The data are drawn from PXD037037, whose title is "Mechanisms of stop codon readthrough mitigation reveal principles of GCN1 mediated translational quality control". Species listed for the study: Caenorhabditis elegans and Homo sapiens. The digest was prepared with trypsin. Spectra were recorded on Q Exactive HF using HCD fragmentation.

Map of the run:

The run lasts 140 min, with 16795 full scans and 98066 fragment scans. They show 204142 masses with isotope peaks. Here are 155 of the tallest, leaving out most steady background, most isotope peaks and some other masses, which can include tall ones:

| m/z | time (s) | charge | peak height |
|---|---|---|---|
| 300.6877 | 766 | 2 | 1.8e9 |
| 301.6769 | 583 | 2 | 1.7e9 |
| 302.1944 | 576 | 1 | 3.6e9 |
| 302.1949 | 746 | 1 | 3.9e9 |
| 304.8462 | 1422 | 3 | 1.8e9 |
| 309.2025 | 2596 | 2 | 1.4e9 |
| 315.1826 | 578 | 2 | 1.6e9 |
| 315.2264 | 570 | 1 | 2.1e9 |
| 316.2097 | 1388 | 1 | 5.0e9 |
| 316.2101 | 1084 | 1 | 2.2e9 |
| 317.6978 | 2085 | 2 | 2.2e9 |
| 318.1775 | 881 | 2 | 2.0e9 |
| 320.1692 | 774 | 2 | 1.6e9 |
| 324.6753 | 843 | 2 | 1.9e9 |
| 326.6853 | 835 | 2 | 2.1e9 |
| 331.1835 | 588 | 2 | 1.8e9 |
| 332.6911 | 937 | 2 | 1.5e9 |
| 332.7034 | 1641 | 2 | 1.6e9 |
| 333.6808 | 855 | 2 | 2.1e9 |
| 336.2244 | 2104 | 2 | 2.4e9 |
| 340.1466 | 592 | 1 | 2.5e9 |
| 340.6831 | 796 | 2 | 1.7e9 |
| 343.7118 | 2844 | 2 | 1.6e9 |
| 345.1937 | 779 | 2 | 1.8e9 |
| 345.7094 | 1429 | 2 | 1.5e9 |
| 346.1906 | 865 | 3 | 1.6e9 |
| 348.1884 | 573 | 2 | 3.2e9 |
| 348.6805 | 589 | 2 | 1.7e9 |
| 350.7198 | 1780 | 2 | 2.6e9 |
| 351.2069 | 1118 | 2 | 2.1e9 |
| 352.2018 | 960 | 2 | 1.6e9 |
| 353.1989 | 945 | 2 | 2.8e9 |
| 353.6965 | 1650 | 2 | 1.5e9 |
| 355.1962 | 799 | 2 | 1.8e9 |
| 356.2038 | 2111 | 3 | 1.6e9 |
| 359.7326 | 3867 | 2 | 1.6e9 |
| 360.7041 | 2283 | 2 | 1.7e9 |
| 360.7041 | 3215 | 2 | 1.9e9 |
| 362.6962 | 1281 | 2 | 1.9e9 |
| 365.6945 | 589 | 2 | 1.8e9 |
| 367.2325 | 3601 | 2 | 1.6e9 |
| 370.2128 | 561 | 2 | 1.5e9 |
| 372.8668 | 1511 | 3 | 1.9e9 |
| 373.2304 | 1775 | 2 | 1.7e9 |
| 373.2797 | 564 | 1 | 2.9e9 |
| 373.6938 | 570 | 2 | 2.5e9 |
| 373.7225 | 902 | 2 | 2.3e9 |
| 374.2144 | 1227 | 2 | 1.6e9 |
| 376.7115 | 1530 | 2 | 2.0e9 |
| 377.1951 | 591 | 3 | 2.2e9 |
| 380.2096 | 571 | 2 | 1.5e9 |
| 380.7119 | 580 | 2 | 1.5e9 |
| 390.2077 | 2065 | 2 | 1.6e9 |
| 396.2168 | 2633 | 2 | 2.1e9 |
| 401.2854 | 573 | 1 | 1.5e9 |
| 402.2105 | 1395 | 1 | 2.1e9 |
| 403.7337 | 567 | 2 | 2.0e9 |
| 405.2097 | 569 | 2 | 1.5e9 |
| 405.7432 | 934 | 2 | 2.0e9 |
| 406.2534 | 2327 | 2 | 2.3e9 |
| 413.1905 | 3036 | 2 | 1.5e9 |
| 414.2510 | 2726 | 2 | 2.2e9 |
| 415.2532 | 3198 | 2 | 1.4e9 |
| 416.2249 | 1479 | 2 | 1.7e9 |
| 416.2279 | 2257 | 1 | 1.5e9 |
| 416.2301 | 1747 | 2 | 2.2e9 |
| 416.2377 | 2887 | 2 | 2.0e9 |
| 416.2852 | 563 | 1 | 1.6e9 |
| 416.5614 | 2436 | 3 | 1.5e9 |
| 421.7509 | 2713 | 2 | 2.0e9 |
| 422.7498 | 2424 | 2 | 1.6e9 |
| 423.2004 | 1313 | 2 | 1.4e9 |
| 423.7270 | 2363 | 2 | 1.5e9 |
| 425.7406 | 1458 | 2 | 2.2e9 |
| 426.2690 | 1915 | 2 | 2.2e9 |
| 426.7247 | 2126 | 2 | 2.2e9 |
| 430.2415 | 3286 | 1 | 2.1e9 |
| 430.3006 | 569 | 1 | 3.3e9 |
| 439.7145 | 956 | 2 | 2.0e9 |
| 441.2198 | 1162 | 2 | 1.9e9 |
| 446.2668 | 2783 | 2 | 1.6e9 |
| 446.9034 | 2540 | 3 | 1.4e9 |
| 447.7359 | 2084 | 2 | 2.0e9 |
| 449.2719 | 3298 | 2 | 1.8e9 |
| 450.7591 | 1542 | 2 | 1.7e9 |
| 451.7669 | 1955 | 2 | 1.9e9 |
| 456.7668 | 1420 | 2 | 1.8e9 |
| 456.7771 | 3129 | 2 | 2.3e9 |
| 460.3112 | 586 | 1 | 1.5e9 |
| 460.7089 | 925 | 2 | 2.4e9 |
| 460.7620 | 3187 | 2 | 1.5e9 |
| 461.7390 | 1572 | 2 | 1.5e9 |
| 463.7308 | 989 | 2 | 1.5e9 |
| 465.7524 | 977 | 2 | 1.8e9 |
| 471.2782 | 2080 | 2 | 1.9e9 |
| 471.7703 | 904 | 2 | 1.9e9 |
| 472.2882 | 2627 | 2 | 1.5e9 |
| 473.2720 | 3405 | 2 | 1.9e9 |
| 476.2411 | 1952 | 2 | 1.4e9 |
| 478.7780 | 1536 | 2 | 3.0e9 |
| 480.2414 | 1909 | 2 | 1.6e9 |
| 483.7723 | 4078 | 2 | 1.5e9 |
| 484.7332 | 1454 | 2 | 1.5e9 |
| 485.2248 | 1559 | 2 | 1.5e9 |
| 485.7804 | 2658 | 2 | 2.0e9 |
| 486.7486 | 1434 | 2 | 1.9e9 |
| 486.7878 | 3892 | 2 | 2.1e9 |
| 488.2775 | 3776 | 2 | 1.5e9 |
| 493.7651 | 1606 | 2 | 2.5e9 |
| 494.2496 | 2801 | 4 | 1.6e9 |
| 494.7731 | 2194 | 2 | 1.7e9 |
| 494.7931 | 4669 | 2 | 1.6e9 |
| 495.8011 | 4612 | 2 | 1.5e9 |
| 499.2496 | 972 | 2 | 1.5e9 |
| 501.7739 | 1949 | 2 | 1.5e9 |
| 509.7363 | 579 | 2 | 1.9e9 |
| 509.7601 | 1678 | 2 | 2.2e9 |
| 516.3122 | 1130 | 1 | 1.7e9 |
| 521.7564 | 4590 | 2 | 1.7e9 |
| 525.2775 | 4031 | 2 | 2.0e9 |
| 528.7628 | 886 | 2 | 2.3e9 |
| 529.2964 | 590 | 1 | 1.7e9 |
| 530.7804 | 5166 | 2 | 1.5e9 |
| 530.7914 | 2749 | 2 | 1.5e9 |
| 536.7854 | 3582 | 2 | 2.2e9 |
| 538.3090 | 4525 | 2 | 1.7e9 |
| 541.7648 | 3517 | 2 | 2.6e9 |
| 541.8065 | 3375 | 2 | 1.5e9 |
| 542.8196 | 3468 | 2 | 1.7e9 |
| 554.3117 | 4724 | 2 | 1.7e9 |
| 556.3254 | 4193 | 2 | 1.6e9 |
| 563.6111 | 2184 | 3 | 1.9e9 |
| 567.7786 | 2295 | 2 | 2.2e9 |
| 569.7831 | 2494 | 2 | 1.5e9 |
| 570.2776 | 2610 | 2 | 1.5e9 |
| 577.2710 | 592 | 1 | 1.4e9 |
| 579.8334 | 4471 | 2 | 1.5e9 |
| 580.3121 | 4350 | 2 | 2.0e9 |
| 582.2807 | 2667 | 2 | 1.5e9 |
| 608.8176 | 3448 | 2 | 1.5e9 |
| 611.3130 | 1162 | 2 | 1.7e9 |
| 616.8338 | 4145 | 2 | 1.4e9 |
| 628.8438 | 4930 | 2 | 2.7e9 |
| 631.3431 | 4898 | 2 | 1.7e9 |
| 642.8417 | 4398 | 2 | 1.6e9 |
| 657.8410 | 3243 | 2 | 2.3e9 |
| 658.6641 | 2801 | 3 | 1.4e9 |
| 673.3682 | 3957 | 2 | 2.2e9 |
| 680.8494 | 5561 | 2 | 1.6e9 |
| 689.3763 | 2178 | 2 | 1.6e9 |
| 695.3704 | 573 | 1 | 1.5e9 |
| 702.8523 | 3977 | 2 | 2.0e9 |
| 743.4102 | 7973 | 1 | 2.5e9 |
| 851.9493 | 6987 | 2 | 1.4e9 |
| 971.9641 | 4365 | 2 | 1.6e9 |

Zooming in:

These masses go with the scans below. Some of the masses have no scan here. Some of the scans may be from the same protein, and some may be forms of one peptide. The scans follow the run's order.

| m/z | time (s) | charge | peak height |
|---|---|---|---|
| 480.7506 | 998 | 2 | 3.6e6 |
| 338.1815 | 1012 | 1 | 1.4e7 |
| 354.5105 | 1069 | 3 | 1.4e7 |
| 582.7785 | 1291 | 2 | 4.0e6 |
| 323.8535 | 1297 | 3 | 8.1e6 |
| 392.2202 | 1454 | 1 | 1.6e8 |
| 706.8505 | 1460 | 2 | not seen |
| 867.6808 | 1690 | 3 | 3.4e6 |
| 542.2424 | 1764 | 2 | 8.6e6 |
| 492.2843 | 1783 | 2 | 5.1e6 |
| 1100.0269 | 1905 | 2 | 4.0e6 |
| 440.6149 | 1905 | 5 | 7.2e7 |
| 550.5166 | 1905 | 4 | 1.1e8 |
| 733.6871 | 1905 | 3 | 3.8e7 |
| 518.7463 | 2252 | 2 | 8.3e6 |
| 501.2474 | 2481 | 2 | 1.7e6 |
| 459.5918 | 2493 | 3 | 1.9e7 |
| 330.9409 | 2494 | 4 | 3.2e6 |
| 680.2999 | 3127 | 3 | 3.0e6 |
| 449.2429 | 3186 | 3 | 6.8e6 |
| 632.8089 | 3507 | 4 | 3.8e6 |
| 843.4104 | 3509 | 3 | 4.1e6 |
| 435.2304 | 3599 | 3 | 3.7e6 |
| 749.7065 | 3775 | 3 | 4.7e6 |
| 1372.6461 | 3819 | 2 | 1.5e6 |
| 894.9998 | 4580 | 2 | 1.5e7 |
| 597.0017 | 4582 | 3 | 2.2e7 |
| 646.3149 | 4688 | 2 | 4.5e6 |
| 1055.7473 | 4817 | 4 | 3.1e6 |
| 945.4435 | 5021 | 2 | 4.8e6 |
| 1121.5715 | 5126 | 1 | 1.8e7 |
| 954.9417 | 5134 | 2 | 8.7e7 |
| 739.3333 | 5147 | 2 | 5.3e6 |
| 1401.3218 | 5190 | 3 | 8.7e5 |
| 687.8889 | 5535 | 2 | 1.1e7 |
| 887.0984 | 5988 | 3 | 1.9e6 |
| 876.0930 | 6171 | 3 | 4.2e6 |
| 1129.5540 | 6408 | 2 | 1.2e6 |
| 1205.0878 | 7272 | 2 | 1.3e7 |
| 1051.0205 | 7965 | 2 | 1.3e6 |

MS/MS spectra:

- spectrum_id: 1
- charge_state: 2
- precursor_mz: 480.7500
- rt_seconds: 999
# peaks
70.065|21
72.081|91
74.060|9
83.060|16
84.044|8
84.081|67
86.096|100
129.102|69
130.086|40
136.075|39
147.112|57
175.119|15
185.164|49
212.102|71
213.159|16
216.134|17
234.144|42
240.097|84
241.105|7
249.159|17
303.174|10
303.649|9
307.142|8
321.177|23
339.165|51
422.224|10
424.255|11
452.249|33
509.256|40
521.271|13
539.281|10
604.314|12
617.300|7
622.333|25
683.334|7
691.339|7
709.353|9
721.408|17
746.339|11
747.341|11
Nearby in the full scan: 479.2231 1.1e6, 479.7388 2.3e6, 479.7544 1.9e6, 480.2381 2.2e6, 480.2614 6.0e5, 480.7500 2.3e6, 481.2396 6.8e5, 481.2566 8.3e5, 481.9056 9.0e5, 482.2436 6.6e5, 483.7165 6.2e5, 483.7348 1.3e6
Interpreted peaks: 147.112: y1, 234.144: y2, 321.177: y3, 422.224: y4, 509.256: y5, 622.333: y6, 721.408: y7, 240.097: b2, 339.165: b3, 452.249: b4, 539.281: b5, 129.102: y1-H2O, 130.086: y1-NH3, 216.134: y2-H2O, 521.271: b5-H2O, 709.353: b7-H2O, 212.102: a2, 424.255: a4, 185.164: int. VI-CO, 213.159: int. VI, 72.081: imm(V), 74.060: imm(T), 84.044: imm(Q-NH3), 84.081: imm(K-NH3), 86.096: imm(L/I)
Proposed peptide: QE(-h2o)VISTSSK - 90%

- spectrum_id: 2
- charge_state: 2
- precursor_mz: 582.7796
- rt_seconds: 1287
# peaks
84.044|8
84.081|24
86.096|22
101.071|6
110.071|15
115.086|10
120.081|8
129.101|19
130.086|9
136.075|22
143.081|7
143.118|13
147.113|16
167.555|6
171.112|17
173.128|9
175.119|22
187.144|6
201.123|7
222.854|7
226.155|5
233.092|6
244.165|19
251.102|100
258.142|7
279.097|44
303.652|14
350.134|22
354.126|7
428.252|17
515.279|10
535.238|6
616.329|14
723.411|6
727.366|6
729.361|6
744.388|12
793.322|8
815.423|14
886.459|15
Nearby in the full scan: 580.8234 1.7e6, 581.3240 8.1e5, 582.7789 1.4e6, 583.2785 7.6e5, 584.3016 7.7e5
Interpreted peaks: 147.113: y1, 244.165: y2, 428.252: y4, 515.279: y5, 258.142: y5++, 616.329: y6, 744.388: y7, 815.423: y8, 886.459: y9, 279.097: b2, 350.134: b3, 129.101: y1-H2O, 130.086: y1-NH3, 226.155: y2-H2O, 727.366: y7-NH3, 251.102: a2, 115.086: int. AA-CO, 143.081: int. AA, 84.044: imm(Q-NH3), 84.081: imm(K-NH3), 101.071: imm(Q), 136.075: imm(Y)
Proposed peptide: DYAAQTSPSPK - 99%

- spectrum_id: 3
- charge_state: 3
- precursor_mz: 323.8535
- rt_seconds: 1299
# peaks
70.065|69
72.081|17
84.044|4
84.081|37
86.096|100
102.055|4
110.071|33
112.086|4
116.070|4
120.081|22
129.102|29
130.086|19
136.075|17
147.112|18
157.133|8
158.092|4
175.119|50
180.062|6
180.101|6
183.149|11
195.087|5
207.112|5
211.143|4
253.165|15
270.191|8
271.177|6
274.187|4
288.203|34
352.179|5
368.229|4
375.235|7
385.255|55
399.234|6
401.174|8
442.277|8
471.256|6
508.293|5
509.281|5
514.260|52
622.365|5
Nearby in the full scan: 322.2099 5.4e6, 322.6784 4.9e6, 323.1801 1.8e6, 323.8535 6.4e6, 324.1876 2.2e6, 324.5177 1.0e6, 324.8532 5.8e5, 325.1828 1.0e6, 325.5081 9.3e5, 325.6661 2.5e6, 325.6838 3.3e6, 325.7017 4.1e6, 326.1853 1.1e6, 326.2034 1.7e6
Interpreted peaks: 175.119: y1, 288.203: y2, 385.255: y3, 270.191: b2, 399.234: b3, 514.260: b4, 158.092: y1-NH3, 271.177: y2-NH3, 368.229: y3-NH3, 253.165: b2-NH3, 183.149: int. PL-CO, 211.143: int. PL, 401.174: int. RED, 70.065: imm(P), 84.044: imm(E-H2O), 86.096: imm(L/I), 102.055: imm(E), 112.086: imm(R-NH3)
Proposed peptide: LREDAPLR - 99%

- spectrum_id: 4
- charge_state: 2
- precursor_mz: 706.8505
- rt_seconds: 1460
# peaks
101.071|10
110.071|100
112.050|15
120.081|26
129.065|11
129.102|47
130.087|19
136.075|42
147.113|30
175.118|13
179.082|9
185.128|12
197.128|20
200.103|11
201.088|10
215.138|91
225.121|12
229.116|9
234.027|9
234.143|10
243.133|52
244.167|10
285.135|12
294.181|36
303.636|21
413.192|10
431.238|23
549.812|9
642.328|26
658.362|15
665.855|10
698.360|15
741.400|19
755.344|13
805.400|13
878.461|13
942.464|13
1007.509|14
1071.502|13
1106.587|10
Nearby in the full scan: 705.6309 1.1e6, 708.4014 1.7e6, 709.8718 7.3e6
Interpreted peaks: 147.113: y1, 294.181: y2, 431.238: y3, 658.362: y5, 805.400: y6, 942.464: y7, 1071.502: y8, 642.328: y10++, 243.133: b2, 755.344: b6, 129.102: y1-H2O, 130.087: y1-NH3, 741.400: y6-CH4SO, 878.461: y7-CH4SO, 1007.509: y8-CH4SO, 225.121: b2-H2O, 215.138: a2, 229.116: int. VE, 285.135: int. HF, 413.192: int. QHF, 101.071: imm(Q), 110.071: imm(H), 120.081: imm(F)
Proposed peptide: EIVEHM(ox)VQHFK - 99%

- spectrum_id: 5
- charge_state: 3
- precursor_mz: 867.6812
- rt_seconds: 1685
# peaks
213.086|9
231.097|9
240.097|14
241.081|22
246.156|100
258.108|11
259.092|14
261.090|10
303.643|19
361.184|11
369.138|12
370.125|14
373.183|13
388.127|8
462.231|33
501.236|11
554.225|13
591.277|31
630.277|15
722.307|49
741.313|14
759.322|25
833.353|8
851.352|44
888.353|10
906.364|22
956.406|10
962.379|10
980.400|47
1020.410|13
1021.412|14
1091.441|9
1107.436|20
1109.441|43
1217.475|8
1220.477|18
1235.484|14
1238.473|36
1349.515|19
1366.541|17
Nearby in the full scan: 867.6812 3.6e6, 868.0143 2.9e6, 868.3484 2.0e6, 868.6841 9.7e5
Interpreted peaks: 246.156: y2, 361.184: y3, 462.231: y4, 591.277: y5, 722.307: y6, 851.352: y7, 980.400: y8, 1109.441: y9, 1238.473: y10, 1366.541: y11, 373.183: b3, 501.236: b4, 630.277: b5, 759.322: b6, 906.364: b7, 1020.410: b8, 1107.436: b9, 554.225: b9++, 1235.484: b10, 833.353: y7-H2O, 962.379: y8-H2O, 1091.441: y9-H2O, 1220.477: y10-H2O, 1349.515: y11-NH3, 741.313: b6-H2O, 888.353: b7-H2O, 956.406: b8-CH4SO, 1217.475: b10-H2O, 213.086: int. ET-H2O, 231.097: int. ET, 240.097: int. QE-H2O, 241.081: int. EE-H2O, 258.108: int. QE, 259.092: int. EE, 261.090: int. EM, 1021.412: b8 isotope
Proposed peptide: ESRQEEM(ox)NSQQEEEEMETDAR - 99%

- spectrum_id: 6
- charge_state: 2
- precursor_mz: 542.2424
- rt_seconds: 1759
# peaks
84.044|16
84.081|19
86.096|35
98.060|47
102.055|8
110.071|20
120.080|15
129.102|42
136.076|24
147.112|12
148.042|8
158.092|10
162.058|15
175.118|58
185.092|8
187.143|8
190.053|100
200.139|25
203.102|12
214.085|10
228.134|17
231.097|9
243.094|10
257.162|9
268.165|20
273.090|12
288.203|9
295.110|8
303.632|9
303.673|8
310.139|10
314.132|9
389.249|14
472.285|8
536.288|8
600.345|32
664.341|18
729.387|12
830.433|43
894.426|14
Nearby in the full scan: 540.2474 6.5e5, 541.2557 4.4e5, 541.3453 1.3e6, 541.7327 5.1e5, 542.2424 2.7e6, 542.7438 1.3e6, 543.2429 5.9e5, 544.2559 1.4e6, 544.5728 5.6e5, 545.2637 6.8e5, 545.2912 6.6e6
Interpreted peaks: 175.118: y1, 288.203: y2, 389.249: y3, 536.288: y4, 664.341: y5, 894.426: y7, 190.053: b1, 158.092: y1-NH3, 472.285: y4-CH4SO, 600.345: y5-CH4SO, 729.387: y6-CH4SO, 830.433: y7-CH4SO, 273.090: b2-H2O, 162.058: a1, 84.044: imm(E-H2O), 86.096: imm(L/I), 102.055: imm(E)
Proposed peptide: (ac)-M(ox)TEQM(ox)TLR - 99%

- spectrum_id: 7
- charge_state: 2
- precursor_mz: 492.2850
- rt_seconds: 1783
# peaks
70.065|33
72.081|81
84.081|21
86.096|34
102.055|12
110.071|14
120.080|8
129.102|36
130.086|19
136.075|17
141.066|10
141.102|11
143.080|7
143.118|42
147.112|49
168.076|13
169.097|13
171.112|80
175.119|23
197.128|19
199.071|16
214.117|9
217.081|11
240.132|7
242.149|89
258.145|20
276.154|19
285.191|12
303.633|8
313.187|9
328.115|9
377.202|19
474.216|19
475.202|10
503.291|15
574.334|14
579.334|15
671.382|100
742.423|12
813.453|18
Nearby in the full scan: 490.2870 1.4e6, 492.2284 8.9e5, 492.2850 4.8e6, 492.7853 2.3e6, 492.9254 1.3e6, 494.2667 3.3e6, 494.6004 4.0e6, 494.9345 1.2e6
Interpreted peaks: 175.119: y1, 503.291: y5, 574.334: y6, 671.382: y7, 742.423: y8, 813.453: y9, 171.112: b2, 242.149: b3, 313.187: b4, 143.118: a2, 285.191: a4, 141.102: int. AP-CO, 143.080: int. AA, 169.097: int. AP, 214.117: int. AAA, 240.132: int. AAP, 70.065: imm(P), 72.081: imm(V), 86.096: imm(L/I)
Proposed peptide: VAAAPASGALR - 99%

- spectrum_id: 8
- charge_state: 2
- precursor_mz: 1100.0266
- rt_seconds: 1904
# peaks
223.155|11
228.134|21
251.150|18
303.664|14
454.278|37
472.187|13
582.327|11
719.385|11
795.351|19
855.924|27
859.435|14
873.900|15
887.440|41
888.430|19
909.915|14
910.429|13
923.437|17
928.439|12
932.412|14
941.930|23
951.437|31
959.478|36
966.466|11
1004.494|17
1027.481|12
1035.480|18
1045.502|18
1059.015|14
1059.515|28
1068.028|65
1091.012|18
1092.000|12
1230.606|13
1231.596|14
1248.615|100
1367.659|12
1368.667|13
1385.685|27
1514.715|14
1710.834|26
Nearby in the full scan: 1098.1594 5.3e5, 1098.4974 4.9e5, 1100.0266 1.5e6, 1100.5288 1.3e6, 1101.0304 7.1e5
Interpreted peaks: 454.278: y4, 582.327: y5, 719.385: y6, 1004.494: y10, 1248.615: y12, 1385.685: y13, 1514.715: y14, 1710.834: y16, 855.924: y16++, 228.134: b3, 951.437: b9, 941.930: b18++, 1231.596: y12-NH3, 1368.667: y13-NH3, 472.187: b5-NH3, 923.437: a9, 1068.028: p-CH4SO++, 1091.012: p-H2O++, 223.155: int. HI-CO, 251.150: int. HI
Proposed peptide: GVAM(ox)NPVEHPFGGGNHQHIGK - 99%

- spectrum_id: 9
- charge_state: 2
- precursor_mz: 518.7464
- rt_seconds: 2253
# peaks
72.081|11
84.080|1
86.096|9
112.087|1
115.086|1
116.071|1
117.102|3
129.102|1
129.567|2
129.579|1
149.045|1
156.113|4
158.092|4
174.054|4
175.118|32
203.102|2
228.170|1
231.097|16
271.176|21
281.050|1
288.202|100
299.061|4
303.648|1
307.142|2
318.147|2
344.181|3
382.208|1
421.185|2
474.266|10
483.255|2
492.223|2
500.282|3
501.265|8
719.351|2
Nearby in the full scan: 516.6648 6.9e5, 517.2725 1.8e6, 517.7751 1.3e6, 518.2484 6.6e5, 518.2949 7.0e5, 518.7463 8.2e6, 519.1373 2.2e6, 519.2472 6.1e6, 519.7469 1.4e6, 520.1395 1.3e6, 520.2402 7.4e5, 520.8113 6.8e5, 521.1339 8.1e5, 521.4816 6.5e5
Interpreted peaks: 307.142: y2, 421.185: y3, 492.223: y4, 719.351: y6, 318.147: b2, 129.102: y1-H2O, 72.081: imm(V), 84.080: imm(K-NH3), 86.096: imm(L/I)
Proposed peptide: VW(diox)NLANC(cam)K - 40%

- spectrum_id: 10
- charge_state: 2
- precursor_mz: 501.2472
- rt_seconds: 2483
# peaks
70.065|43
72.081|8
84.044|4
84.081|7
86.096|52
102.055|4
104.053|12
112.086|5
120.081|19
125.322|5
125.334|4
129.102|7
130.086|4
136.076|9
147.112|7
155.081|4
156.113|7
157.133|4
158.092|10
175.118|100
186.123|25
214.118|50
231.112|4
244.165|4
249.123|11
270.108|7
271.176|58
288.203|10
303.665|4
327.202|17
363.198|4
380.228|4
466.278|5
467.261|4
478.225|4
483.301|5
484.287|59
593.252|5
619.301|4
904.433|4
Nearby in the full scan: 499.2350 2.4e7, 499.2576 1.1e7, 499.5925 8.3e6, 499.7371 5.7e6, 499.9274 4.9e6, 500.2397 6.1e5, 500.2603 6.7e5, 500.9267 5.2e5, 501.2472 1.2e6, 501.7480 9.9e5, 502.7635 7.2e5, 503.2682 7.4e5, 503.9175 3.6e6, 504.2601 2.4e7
Interpreted peaks: 175.118: y1, 288.203: y2, 619.301: y5, 904.433: y8, 155.081: b2, 270.108: b3, 158.092: y1-NH3, 271.176: y2-NH3, 70.065: imm(P), 84.044: imm(E-H2O), 86.096: imm(L/I), 102.055: imm(E), 112.086: imm(R-NH3)
Proposed peptide: PGDLSDELR - 99%

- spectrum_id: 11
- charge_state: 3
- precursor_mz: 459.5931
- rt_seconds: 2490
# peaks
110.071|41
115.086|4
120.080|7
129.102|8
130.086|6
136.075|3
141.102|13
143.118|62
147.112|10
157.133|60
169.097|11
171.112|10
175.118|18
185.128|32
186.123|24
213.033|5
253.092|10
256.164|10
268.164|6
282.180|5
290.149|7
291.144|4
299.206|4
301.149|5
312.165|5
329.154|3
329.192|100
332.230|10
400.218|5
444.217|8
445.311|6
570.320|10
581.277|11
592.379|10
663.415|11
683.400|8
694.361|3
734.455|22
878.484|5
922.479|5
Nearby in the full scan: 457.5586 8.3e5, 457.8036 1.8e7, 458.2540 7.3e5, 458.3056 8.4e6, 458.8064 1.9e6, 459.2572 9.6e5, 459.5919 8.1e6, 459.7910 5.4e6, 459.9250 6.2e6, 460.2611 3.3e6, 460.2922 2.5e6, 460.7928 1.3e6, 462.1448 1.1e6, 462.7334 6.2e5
Interpreted peaks: 175.118: y1, 329.192: y3, 444.217: y4, 581.277: y5, 291.144: y5++, 694.361: y6, 922.479: y8, 171.112: b2, 570.320: b5, 683.400: b6, 312.165: y3-NH3, 143.118: a2, 253.092: int. HD, 301.149: int. K(cam)D, 400.218: int. VK(cam)D, 110.071: imm(H)
Proposed peptide: GLVK(cam)DIIHDPGR - 65% / (cam)-GIVKDIIHDPGR - 5%

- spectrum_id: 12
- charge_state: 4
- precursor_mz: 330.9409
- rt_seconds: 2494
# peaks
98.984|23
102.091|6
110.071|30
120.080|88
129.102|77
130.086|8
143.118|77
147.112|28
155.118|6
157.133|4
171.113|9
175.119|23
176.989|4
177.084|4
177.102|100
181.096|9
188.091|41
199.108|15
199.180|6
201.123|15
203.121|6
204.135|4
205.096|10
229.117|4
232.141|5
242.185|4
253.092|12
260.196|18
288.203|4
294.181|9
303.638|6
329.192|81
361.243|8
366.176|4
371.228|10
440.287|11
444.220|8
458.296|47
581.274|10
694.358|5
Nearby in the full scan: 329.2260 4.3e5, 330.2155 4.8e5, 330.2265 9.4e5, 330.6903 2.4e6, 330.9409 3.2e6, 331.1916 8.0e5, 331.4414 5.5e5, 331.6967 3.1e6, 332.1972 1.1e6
Interpreted peaks: 175.119: y1, 232.141: y2, 329.192: y3, 444.220: y4, 581.274: y5, 694.358: y6, 171.113: b2, 143.118: a2, 242.185: a3, 366.176: int. IHD, 110.071: imm(H)
Proposed peptide: GIVKDIIHDPGR isolated at M+1 - 90% / GLVKDIIHDPGR isolated at M+1 - 10%
These differ only by I and L, which have the same mass.

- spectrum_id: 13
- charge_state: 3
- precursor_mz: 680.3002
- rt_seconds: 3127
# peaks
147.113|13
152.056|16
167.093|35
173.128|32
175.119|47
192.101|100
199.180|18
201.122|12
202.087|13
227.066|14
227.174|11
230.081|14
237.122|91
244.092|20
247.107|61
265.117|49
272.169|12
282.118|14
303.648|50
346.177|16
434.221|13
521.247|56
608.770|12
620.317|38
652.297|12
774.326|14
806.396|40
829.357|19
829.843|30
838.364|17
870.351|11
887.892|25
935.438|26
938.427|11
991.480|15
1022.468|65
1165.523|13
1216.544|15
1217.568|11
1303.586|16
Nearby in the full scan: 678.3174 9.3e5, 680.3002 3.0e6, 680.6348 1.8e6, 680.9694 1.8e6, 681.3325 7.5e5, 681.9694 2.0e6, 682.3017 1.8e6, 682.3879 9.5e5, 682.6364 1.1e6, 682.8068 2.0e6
Interpreted peaks: 175.119: y1, 434.221: y3, 521.247: y4, 620.317: y5, 806.396: y6, 935.438: y7, 1022.468: y8, 1216.544: y9, 608.770: y9++, 1303.586: y10, 652.297: y10++, 774.326: y12++, 838.364: y13++, 887.892: y14++, 938.427: y15++, 265.117: b2, 829.357: y13-H2O++, 829.843: y13-NH3++, 247.107: b2-H2O, 346.177: b3-H2O, 237.122: a2, 173.128: int. TV-CO, 201.122: int. TV, 244.092: int. QD, 282.118: int. SH(cam)
Proposed peptide: YTVQDESH(cam)SEWVSC(cam)VR - 90%

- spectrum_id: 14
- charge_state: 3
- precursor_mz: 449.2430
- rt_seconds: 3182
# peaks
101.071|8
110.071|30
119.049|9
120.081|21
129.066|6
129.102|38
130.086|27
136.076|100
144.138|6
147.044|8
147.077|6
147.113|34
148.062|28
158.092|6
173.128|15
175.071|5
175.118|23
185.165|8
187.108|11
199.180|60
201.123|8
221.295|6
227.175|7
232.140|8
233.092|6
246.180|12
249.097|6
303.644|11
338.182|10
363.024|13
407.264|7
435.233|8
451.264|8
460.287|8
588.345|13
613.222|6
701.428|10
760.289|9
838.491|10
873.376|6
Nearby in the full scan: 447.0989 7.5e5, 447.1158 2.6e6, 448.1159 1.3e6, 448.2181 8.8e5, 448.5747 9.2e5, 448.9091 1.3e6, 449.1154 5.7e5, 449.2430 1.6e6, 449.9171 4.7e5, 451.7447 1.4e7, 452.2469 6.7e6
Interpreted peaks: nothing assigned
Proposed peptide: unknown

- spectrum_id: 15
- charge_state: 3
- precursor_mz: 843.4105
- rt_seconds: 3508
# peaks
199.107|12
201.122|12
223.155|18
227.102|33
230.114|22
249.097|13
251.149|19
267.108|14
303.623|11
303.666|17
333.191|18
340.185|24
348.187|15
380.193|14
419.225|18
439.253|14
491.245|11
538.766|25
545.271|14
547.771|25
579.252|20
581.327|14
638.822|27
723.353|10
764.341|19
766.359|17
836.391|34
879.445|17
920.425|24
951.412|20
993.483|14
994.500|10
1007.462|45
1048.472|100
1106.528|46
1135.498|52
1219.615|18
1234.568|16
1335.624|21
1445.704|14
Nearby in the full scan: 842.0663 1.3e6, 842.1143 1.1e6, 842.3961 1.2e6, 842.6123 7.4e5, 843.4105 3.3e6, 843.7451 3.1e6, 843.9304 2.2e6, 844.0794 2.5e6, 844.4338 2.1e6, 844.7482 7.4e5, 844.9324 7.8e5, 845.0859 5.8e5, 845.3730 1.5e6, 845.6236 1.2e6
Interpreted peaks: 348.187: y4, 419.225: y5, 579.252: y6, 836.391: y9, 951.412: y10, 1048.472: y11, 1135.498: y12, 1234.568: y13, 1335.624: y14, 251.149: b2, 766.359: b7, 879.445: b8, 993.483: b9, 547.771: b10++, 538.766: b10-H2O++, 638.822: b12-H2O++, 223.155: a2, 201.122: int. TV
Proposed peptide: HIGHTGYLNTVTVSPDGSLC(cam)ASGGK - 99%

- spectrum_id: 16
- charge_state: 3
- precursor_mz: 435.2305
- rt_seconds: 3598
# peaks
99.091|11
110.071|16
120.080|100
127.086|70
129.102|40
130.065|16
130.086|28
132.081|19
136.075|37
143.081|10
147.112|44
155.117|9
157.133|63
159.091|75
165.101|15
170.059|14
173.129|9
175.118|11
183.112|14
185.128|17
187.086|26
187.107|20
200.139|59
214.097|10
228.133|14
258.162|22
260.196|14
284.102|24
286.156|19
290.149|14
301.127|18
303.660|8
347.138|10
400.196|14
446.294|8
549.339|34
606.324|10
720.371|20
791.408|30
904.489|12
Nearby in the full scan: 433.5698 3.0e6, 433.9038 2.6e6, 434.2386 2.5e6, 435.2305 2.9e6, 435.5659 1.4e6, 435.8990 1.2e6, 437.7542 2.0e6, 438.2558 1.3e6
Interpreted peaks: 147.112: y1, 260.196: y2, 446.294: y3, 606.324: y4, 720.371: y5, 791.408: y6, 904.489: y7, 286.156: b2, 400.196: b3, 129.102: y1-H2O, 130.086: y1-NH3, 258.162: a2, 159.091: imm(W)
Proposed peptide: VWNLANC(cam)K(cm)LK - 75%

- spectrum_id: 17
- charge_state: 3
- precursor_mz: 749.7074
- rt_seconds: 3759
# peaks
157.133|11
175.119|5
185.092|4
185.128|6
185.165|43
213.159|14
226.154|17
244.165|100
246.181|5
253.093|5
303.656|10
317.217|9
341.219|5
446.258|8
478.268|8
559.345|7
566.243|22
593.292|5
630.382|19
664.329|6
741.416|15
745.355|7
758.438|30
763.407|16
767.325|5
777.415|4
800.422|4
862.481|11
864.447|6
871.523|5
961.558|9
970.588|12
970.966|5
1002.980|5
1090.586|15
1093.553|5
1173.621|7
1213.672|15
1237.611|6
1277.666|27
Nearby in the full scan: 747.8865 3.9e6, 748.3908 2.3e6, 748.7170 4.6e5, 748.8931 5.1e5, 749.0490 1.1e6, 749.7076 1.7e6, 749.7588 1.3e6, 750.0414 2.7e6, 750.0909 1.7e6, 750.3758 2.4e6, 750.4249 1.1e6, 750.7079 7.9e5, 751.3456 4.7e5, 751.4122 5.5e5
Interpreted peaks: 244.165: y2, 763.407: b7, 862.481: b8, 1090.586: b10, 1237.611: b11, 745.355: b13++, 226.154: y2-H2O, 1002.980: y18-H2O++, 1173.621: b11-CH4SO
Proposed peptide: (pyro)-QLVARPDVVEM(ox)HDVTAQDPK - 90%

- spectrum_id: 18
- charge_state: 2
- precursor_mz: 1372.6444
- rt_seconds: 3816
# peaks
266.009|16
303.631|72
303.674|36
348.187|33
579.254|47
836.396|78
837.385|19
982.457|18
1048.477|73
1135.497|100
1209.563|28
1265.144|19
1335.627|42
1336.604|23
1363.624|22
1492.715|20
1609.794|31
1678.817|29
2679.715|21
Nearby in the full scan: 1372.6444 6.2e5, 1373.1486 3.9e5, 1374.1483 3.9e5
Interpreted peaks: 348.187: y4, 579.254: y6, 836.396: y9, 1048.477: y11, 1135.497: y12, 1335.627: y14, 1209.563: b11, 1609.794: b15, 1492.715: b14-H2O, 1678.817: b16-H2O, 1363.624: p-H2O++
Proposed peptide: TNHIGHTGYLN(deam)TVTVSPDGSLC(cam)ASGGK - 45% / TN(deam)HIGHTGYLNTVTVSPDGSLC(cam)ASGGK - 40%
Localization is not certain.

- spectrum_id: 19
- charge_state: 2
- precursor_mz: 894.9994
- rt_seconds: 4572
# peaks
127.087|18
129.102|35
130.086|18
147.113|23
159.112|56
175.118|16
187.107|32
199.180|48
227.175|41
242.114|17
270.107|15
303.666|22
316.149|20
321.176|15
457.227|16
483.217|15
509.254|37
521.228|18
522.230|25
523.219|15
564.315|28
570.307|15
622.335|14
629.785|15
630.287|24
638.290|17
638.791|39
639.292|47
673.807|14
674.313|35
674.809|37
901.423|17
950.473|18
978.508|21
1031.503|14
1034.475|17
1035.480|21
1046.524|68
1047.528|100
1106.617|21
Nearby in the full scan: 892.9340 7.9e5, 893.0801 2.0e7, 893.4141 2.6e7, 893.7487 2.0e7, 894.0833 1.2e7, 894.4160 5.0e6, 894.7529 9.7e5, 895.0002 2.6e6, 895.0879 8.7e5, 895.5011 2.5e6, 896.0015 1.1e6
Against scan 1, the neutral mass is about 828.50 Da heavier. Recurring here: that scan's y1, y3, y5 and y6.
Interpreted peaks: 147.113: y1, 321.176: y3, 509.254: y5, 622.335: y6, 978.508: y9, 1106.617: y10, 227.175: b2, 570.307: b5, 129.102: y1-H2O, 130.086: y1-NH3, 199.180: a2, 457.227: int. IVDE
Proposed peptide: IIVDELKQEVISTSSK - 99%

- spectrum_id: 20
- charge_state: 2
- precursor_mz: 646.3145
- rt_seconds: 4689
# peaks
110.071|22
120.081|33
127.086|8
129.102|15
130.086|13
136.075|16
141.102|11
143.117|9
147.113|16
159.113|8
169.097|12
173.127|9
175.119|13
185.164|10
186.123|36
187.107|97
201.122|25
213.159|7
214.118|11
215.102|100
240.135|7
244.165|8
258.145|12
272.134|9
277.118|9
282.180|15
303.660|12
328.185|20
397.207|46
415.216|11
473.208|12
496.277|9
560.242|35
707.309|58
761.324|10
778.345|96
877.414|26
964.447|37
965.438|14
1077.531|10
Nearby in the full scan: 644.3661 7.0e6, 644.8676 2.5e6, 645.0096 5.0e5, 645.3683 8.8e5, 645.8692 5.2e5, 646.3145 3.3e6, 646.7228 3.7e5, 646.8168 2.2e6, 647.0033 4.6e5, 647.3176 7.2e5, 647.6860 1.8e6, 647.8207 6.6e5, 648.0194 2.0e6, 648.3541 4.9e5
Interpreted peaks: 175.119: y1, 473.208: y4, 560.242: y5, 707.309: y6, 778.345: y7, 877.414: y8, 964.447: y9, 1077.531: y10, 215.102: b2, 328.185: b3, 415.216: b4, 272.134: y2-NH3, 761.324: y7-NH3, 397.207: b4-H2O, 496.277: b5-H2O, 187.107: a2, 173.127: int. LS-CO, 185.164: int. VL-CO, 201.122: int. LS, 213.159: int. VL, 240.135: int. SVA-H2O, 258.145: int. SVA, 120.081: imm(F)
Proposed peptide: DVLSVAFSSD(-h2o)NR - 70% / DVLSVAFSS(-h2o)DNR - 15%
Localization is not certain.

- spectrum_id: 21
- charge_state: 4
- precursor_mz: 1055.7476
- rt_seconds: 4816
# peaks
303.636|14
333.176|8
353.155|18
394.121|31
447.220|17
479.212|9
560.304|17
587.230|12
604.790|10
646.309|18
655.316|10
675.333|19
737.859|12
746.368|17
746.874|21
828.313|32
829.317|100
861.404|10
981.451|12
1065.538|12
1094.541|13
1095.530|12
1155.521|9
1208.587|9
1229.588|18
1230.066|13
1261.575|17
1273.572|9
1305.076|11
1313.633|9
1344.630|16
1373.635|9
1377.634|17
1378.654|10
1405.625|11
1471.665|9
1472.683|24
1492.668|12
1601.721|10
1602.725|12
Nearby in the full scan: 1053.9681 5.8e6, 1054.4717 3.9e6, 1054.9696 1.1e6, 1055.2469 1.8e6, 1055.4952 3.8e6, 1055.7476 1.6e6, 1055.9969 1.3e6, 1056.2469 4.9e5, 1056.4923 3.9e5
Interpreted peaks: 333.176: y3, 447.220: y4, 560.304: y5, 675.333: y6, 861.404: y7, 1377.634: y12, 1492.668: y13, 1155.521: y22++, 1261.575: y24++, 1305.076: y25++, 353.155: b3, 981.451: b9, 1094.541: b10, 1208.587: b11, 604.790: b11++, 655.316: b12++, 646.309: b12-H2O++, 746.368: b14-H2O++, 746.874: b14-NH3++
Proposed peptide: TNHIGHTGYLNTVTVSPDGSLC(cam)ASGGKDGQAM(ox)LWDLNEGK isolated at M+3 - 90%

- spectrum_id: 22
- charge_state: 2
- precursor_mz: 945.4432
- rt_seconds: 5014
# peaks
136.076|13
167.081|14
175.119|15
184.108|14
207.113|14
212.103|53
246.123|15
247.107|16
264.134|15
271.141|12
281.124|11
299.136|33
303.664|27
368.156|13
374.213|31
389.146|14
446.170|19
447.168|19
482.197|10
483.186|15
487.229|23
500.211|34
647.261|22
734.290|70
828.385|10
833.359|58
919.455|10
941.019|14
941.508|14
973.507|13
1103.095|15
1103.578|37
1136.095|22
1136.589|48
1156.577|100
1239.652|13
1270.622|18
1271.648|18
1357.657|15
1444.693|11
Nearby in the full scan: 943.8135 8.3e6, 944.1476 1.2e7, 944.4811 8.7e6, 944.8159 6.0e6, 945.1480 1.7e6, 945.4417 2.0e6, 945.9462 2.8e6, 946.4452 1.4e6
Interpreted peaks: 487.229: y4, 647.261: y5, 734.290: y6, 833.359: y7, 1270.622: y11, 1357.657: y12, 1444.693: y13, 828.385: y15++, 207.113: a2, 281.124: int. SPN-H2O, 299.136: int. SPN, 500.211: int. PNSSN
Proposed peptide: FSPNSSNPIIVSC(cam)GWD(-h2o)K - 85%

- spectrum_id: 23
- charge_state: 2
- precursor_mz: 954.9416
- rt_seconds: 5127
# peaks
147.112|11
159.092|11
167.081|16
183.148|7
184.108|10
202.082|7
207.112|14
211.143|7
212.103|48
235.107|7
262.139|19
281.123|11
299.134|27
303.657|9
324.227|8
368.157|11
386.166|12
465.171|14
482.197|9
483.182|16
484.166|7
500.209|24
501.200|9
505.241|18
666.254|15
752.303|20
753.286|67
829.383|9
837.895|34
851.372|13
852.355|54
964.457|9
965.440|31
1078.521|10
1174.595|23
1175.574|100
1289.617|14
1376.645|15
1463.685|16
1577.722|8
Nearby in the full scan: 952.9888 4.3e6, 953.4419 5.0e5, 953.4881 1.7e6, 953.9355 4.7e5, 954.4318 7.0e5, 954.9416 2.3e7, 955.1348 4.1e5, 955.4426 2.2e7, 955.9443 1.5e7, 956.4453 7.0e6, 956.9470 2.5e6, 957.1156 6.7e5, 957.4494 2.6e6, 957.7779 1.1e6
Interpreted peaks: nothing assigned
Proposed peptide: unknown

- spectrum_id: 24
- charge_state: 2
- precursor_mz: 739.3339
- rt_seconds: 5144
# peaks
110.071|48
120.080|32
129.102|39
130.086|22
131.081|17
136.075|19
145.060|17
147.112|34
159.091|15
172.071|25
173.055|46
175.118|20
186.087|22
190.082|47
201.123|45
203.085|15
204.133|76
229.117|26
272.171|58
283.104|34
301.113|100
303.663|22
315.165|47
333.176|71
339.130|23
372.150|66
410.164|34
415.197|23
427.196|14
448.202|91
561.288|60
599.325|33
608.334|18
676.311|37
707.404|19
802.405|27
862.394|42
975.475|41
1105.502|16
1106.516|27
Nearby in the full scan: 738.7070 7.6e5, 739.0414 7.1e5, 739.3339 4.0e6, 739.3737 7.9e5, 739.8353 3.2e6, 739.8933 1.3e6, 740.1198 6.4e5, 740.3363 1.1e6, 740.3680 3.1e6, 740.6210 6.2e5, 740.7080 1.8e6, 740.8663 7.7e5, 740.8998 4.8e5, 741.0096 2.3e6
Interpreted peaks: 147.112: y1, 204.133: y2, 333.176: y3, 448.202: y4, 561.288: y5, 676.311: y6, 862.394: y7, 975.475: y8, 1106.516: y9, 173.055: b2, 301.113: b3, 372.150: b4, 129.102: y1-H2O, 130.086: y1-NH3, 315.165: y3-H2O, 283.104: b3-H2O, 145.060: a2, 186.087: int. GQ, 201.123: int. DL-CO, 203.085: int. AM, 229.117: int. DL, 415.197: int. LWD, 159.091: imm(W)
Proposed peptide: DGQAMLWDLN(deam)EGK - 99%

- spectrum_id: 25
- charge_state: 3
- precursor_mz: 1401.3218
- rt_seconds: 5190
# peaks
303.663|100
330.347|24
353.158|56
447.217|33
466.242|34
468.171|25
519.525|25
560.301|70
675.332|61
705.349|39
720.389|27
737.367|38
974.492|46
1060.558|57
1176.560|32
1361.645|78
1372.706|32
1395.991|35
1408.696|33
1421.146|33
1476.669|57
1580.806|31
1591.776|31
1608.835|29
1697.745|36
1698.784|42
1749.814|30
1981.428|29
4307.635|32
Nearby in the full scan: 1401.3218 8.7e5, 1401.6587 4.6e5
Interpreted peaks: 447.217: y4, 560.301: y5, 675.332: y6, 974.492: y8, 1176.560: y10, 1361.645: y12, 1476.669: y13, 353.158: b3, 466.242: b4, 1408.696: b13, 1608.835: b15, 1591.776: b15-NH3, 1580.806: a15
Proposed peptide: TNHIGHTGYLNTVTVSPDGSLC(cam)ASGGKDGQAMLWDLNEGK isolated at M+1 - 50% / TNHIGHTGYLN(deam)TVTVSPDGSLC(cam)ASGGKDGQAMLWDLNEGK - 40%
A deamidated peptide is hard to tell from a heavier isotope of the unmodified one.

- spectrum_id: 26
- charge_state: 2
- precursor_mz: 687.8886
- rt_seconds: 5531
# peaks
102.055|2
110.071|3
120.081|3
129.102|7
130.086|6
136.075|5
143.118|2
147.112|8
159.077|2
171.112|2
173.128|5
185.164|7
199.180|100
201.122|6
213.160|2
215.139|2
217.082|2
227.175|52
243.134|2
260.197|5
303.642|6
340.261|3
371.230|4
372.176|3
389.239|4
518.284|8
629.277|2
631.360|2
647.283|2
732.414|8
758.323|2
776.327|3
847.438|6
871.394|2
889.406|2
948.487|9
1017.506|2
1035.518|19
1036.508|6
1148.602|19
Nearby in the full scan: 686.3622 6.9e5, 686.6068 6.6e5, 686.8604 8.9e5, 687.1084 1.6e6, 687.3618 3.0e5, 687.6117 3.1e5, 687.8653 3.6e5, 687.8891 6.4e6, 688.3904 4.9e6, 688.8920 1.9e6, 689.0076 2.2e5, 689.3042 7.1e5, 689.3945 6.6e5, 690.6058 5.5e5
Interpreted peaks: 147.112: y1, 260.197: y2, 389.239: y3, 518.284: y4, 631.360: y5, 732.414: y6, 847.438: y7, 948.487: y8, 1035.518: y9, 1148.602: y10, 227.175: b2, 340.261: b3, 129.102: y1-H2O, 130.086: y1-NH3, 371.230: y3-H2O, 1017.506: y9-H2O, 199.180: a2, 173.128: int. LS-CO, 201.122: int. LS, 215.139: int. TL, 217.082: int. TD, 243.134: int. LE, 372.176: int. LEE, 102.055: imm(E)
Proposed peptide: LILSTDTLEELK - 99%

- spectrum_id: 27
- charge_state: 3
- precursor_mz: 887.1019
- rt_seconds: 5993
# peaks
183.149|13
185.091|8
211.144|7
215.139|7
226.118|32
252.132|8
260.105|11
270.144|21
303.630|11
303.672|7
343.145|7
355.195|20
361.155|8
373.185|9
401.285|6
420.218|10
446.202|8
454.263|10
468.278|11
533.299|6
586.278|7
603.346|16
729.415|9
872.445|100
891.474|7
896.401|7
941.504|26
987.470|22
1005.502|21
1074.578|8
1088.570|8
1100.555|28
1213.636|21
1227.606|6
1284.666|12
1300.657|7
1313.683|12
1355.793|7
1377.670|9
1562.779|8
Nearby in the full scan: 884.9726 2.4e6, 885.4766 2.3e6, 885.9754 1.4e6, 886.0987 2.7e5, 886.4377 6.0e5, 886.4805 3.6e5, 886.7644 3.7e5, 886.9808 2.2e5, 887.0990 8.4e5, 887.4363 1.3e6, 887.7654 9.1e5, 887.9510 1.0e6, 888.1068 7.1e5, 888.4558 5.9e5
Interpreted peaks: 420.218: y4, 533.299: y5, 1005.502: y9, 1377.670: y12, 896.401: b8, 941.504: y9-CH4SO, 1088.570: y10-CH4SO, 1313.683: y12-CH4SO, 1562.779: y14-NH3
Proposed peptide: GHNGW(ox)VTQIATTPQFPDM(ox)ILSASR - 30%

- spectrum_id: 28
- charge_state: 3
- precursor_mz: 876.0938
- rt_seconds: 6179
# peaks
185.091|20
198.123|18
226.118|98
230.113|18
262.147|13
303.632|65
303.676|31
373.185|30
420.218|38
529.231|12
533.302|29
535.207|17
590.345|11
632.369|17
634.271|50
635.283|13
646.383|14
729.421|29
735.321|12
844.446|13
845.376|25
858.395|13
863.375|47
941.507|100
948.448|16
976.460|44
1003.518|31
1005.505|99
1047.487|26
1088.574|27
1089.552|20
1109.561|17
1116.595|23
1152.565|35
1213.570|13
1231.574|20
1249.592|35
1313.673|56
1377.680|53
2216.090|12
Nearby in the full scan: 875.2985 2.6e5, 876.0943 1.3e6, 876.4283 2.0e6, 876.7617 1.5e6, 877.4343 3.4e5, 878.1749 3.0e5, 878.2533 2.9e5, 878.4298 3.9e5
Interpreted peaks: 262.147: y2, 420.218: y4, 533.302: y5, 646.383: y6, 1005.505: y9, 1152.565: y10, 1377.680: y12, 535.207: b5, 634.271: b6, 735.321: b7, 863.375: b8, 976.460: b9, 1047.487: b10, 1249.592: b12, 729.421: y7-CH4SO, 844.446: y8-CH4SO, 941.507: y9-CH4SO, 1088.574: y10-CH4SO, 1313.673: y12-CH4SO, 845.376: b8-H2O, 1231.574: b12-H2O, 198.123: int. PQ-CO, 226.118: int. PQ, 230.113: int. TQ, 373.185: int. PQF
Proposed peptide: GHN(-nh3)GWVTQIATTPQFPDM(ox)ILSASR - 70%

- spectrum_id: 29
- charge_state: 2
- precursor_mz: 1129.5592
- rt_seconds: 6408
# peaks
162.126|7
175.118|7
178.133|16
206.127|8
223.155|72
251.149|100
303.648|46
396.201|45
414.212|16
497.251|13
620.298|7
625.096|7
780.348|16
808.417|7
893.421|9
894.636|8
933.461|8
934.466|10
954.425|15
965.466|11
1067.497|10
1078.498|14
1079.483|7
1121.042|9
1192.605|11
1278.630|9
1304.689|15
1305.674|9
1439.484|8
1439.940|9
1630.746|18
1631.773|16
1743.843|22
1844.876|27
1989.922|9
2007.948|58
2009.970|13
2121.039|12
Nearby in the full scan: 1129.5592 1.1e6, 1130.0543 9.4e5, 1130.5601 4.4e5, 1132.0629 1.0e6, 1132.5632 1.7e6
Interpreted peaks: 175.118: y1, 780.348: y6, 893.421: y7, 1078.498: y9, 1304.689: y11, 1630.746: y15, 1743.843: y16, 1844.876: y17, 2007.948: y18, 2121.039: y19, 251.149: b2, 414.212: b3, 954.425: b9, 1067.497: b10, 1989.922: y18-H2O, 396.201: b3-H2O, 497.251: b4-H2O, 223.155: a2, 1121.042: p-NH3++
Proposed peptide: HLYTLD(-h2o)GGDIINALC(cam)FSPNR - 45% / HLYTLDGGD(-h2o)IINALC(cam)FSPNR - 40%
Localization is not certain.

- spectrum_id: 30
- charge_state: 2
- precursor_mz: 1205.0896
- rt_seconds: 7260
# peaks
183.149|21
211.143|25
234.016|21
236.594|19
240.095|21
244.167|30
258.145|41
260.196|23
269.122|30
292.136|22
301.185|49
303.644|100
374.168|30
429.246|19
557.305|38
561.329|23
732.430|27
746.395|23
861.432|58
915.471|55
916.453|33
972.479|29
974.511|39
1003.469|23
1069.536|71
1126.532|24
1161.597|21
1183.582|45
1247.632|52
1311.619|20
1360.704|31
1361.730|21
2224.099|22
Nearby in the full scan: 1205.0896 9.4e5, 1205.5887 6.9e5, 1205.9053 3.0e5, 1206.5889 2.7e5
Interpreted peaks: 260.196: y2, 746.395: y7, 861.432: y8, 974.511: y9, 258.145: b3
Proposed peptide: SGLC(cam)IEASSRIMELDSNDGLLK isolated at M+1 - 60%

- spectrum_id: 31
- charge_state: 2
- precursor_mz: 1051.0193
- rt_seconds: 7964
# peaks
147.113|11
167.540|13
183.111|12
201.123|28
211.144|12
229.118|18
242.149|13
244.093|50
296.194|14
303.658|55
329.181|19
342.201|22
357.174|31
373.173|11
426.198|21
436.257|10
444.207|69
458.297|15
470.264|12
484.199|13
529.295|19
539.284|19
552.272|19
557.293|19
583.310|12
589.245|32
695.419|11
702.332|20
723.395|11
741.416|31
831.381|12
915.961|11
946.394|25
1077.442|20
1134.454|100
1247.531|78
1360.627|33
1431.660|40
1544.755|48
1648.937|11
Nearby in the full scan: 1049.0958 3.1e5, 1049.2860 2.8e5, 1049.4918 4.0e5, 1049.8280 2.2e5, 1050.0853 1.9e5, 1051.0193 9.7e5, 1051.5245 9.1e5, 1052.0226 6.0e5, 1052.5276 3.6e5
Interpreted peaks: 147.113: y1, 373.173: y3, 589.245: y5, 702.332: y6, 831.381: y7, 946.394: y8, 1077.442: y9, 1134.454: y10, 1247.531: y11, 1360.627: y12, 1431.660: y13, 1544.755: y14, 201.123: b2, 329.181: b3, 444.207: b4, 557.293: b5, 741.416: b7, 484.199: y4-H2O, 183.111: b2-H2O, 426.198: b4-H2O, 539.284: b5-H2O, 723.395: b7-H2O, 529.295: a5, 229.118: int. DI, 242.149: int. LQ, 244.093: int. QD, 342.201: int. DII, 357.174: int. LQD, 470.264: int. LQDI
Proposed peptide: SLQDIIAILGMDELSEED(-h2o)K - 70% / SLQDIIAILGMDELSEE(-h2o)DK - 10% / SLQDIIAILGMDELSE(-h2o)EDK - 5%
Localization is not certain.

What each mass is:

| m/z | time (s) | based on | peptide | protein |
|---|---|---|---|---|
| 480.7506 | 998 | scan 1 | QE(-h2o)VISTSSK | RACK1 |
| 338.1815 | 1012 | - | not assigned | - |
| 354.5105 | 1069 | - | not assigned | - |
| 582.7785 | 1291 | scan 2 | DYAAQTSPSPK | ATP5F1B |
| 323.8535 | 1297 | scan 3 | LREDAPLR | LEMD2 |
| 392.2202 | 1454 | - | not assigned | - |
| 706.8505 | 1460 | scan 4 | EIVEHM(ox)VQHFK | AGO2 |
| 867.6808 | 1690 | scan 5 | ESRQEEM(ox)NSQQEEEEMETDAR | SF3B2 |
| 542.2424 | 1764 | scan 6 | (ac)-M(ox)TEQM(ox)TLR | RACK1 |
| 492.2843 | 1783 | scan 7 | VAAAPASGALR | ATP5F1B |
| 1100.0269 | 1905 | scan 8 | GVAM(ox)NPVEHPFGGGNHQHIGK | RPL8 |
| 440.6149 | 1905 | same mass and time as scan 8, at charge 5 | GVAM(ox)NPVEHPFGGGNHQHIGK | RPL8 |
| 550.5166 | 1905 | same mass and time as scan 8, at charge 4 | GVAM(ox)NPVEHPFGGGNHQHIGK | RPL8 |
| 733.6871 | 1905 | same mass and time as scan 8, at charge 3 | GVAM(ox)NPVEHPFGGGNHQHIGK | RPL8 |
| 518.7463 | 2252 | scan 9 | VW(diox)NLANC(cam)K (only a guess) | RACK1, if the peptide is right |
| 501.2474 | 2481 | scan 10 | PGDLSDELR | SF3B2 |
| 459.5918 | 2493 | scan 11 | GLVK(cam)DIIHDPGR (uncertain) | RPL8 (or a close relative), if the peptide is right |
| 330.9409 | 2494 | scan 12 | GIVKDIIHDPGR isolated at M+1 | RPL8 (or a close relative) |
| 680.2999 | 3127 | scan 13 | YTVQDESH(cam)SEWVSC(cam)VR | RACK1 |
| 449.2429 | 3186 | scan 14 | not assigned | - |
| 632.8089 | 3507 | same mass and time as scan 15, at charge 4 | HIGHTGYLNTVTVSPDGSLC(cam)ASGGK | RACK1 |
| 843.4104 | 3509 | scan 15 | HIGHTGYLNTVTVSPDGSLC(cam)ASGGK | RACK1 |
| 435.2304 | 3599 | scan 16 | VWNLANC(cam)K(cm)LK (uncertain) | RACK1, if the peptide is right |
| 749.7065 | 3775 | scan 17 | (pyro)-QLVARPDVVEM(ox)HDVTAQDPK | SF3B2 |
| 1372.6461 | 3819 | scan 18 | TNHIGHTGYLN(deam)TVTVSPDGSLC(cam)ASGGK (site uncertain) | RACK1 |
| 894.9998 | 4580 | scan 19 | IIVDELKQEVISTSSK | RACK1 |
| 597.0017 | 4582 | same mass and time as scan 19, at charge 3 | IIVDELKQEVISTSSK | RACK1 |
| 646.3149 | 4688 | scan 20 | DVLSVAFSSD(-h2o)NR (site uncertain) | RACK1 |
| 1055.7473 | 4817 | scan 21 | TNHIGHTGYLNTVTVSPDGSLC(cam)ASGGKDGQAM(ox)LWDLNEGK isolated at M+3 | RACK1 |
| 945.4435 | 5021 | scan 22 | FSPNSSNPIIVSC(cam)GWD(-h2o)K | RACK1 |
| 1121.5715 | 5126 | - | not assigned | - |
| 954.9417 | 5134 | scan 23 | not assigned | - |
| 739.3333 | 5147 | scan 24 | DGQAMLWDLN(deam)EGK | RACK1 (or a close relative) |
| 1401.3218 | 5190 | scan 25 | TNHIGHTGYLNTVTVSPDGSLC(cam)ASGGKDGQAMLWDLNEGK isolated at M+1 (uncertain) | RACK1 |
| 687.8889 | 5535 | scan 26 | LILSTDTLEELK | UQCC2 |
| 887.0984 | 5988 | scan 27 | GHNGW(ox)VTQIATTPQFPDM(ox)ILSASR (only a guess) | RACK1, if the peptide is right |
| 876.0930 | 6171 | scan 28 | GHN(-nh3)GWVTQIATTPQFPDM(ox)ILSASR (uncertain) | RACK1, if the peptide is right |
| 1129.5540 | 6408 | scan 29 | HLYTLD(-h2o)GGDIINALC(cam)FSPNR (site uncertain) | RACK1 |
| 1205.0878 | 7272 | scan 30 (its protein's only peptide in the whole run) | SGLC(cam)IEASSRIMELDSNDGLLK isolated at M+1 (uncertain) | DYNC2H1, if the peptide is right (rests on one peptide) |
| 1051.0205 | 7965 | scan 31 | SLQDIIAILGMDELSEED(-h2o)K (site uncertain) | ATP5F1B (or a close relative) |

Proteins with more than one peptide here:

- Scans 1, 6, 13, 15, 18, 19, 20, 21, 22, 24, 25 and 29: 11 peptides of Small ribosomal subunit protein RACK1 (RACK1, P63244, Homo sapiens). These scans cover residues 1-8, 107-118, 140-172, 186-245 and 265-280 of its 317 residues. 1 of the peptides could also come from a close relative. Scans 9, 16, 27 and 28 may belong here too.
- Scans 2, 7 and 31: 3 peptides of ATP synthase F(1) complex subunit beta, mitochondrial (ATP5F1B, P06576, Homo sapiens). These scans cover residues 8-18, 45-55 and 433-451 of its 529 residues. 1 of the peptides could also come from a close relative.
- Scans 5, 10 and 17: 3 peptides of Splicing factor 3B subunit 2 (SF3B2, Q13435, Homo sapiens). These scans cover residues 281-301, 467-486 and 606-614 of its 895 residues.
- Scans 8 and 12: 2 peptides of Large ribosomal subunit protein uL2 (RPL8, P62917, Homo sapiens). These scans cover residues 43-54 and 201-221 of its 257 residues. 1 of the peptides could also come from a close relative. Scan 11 may belong here too.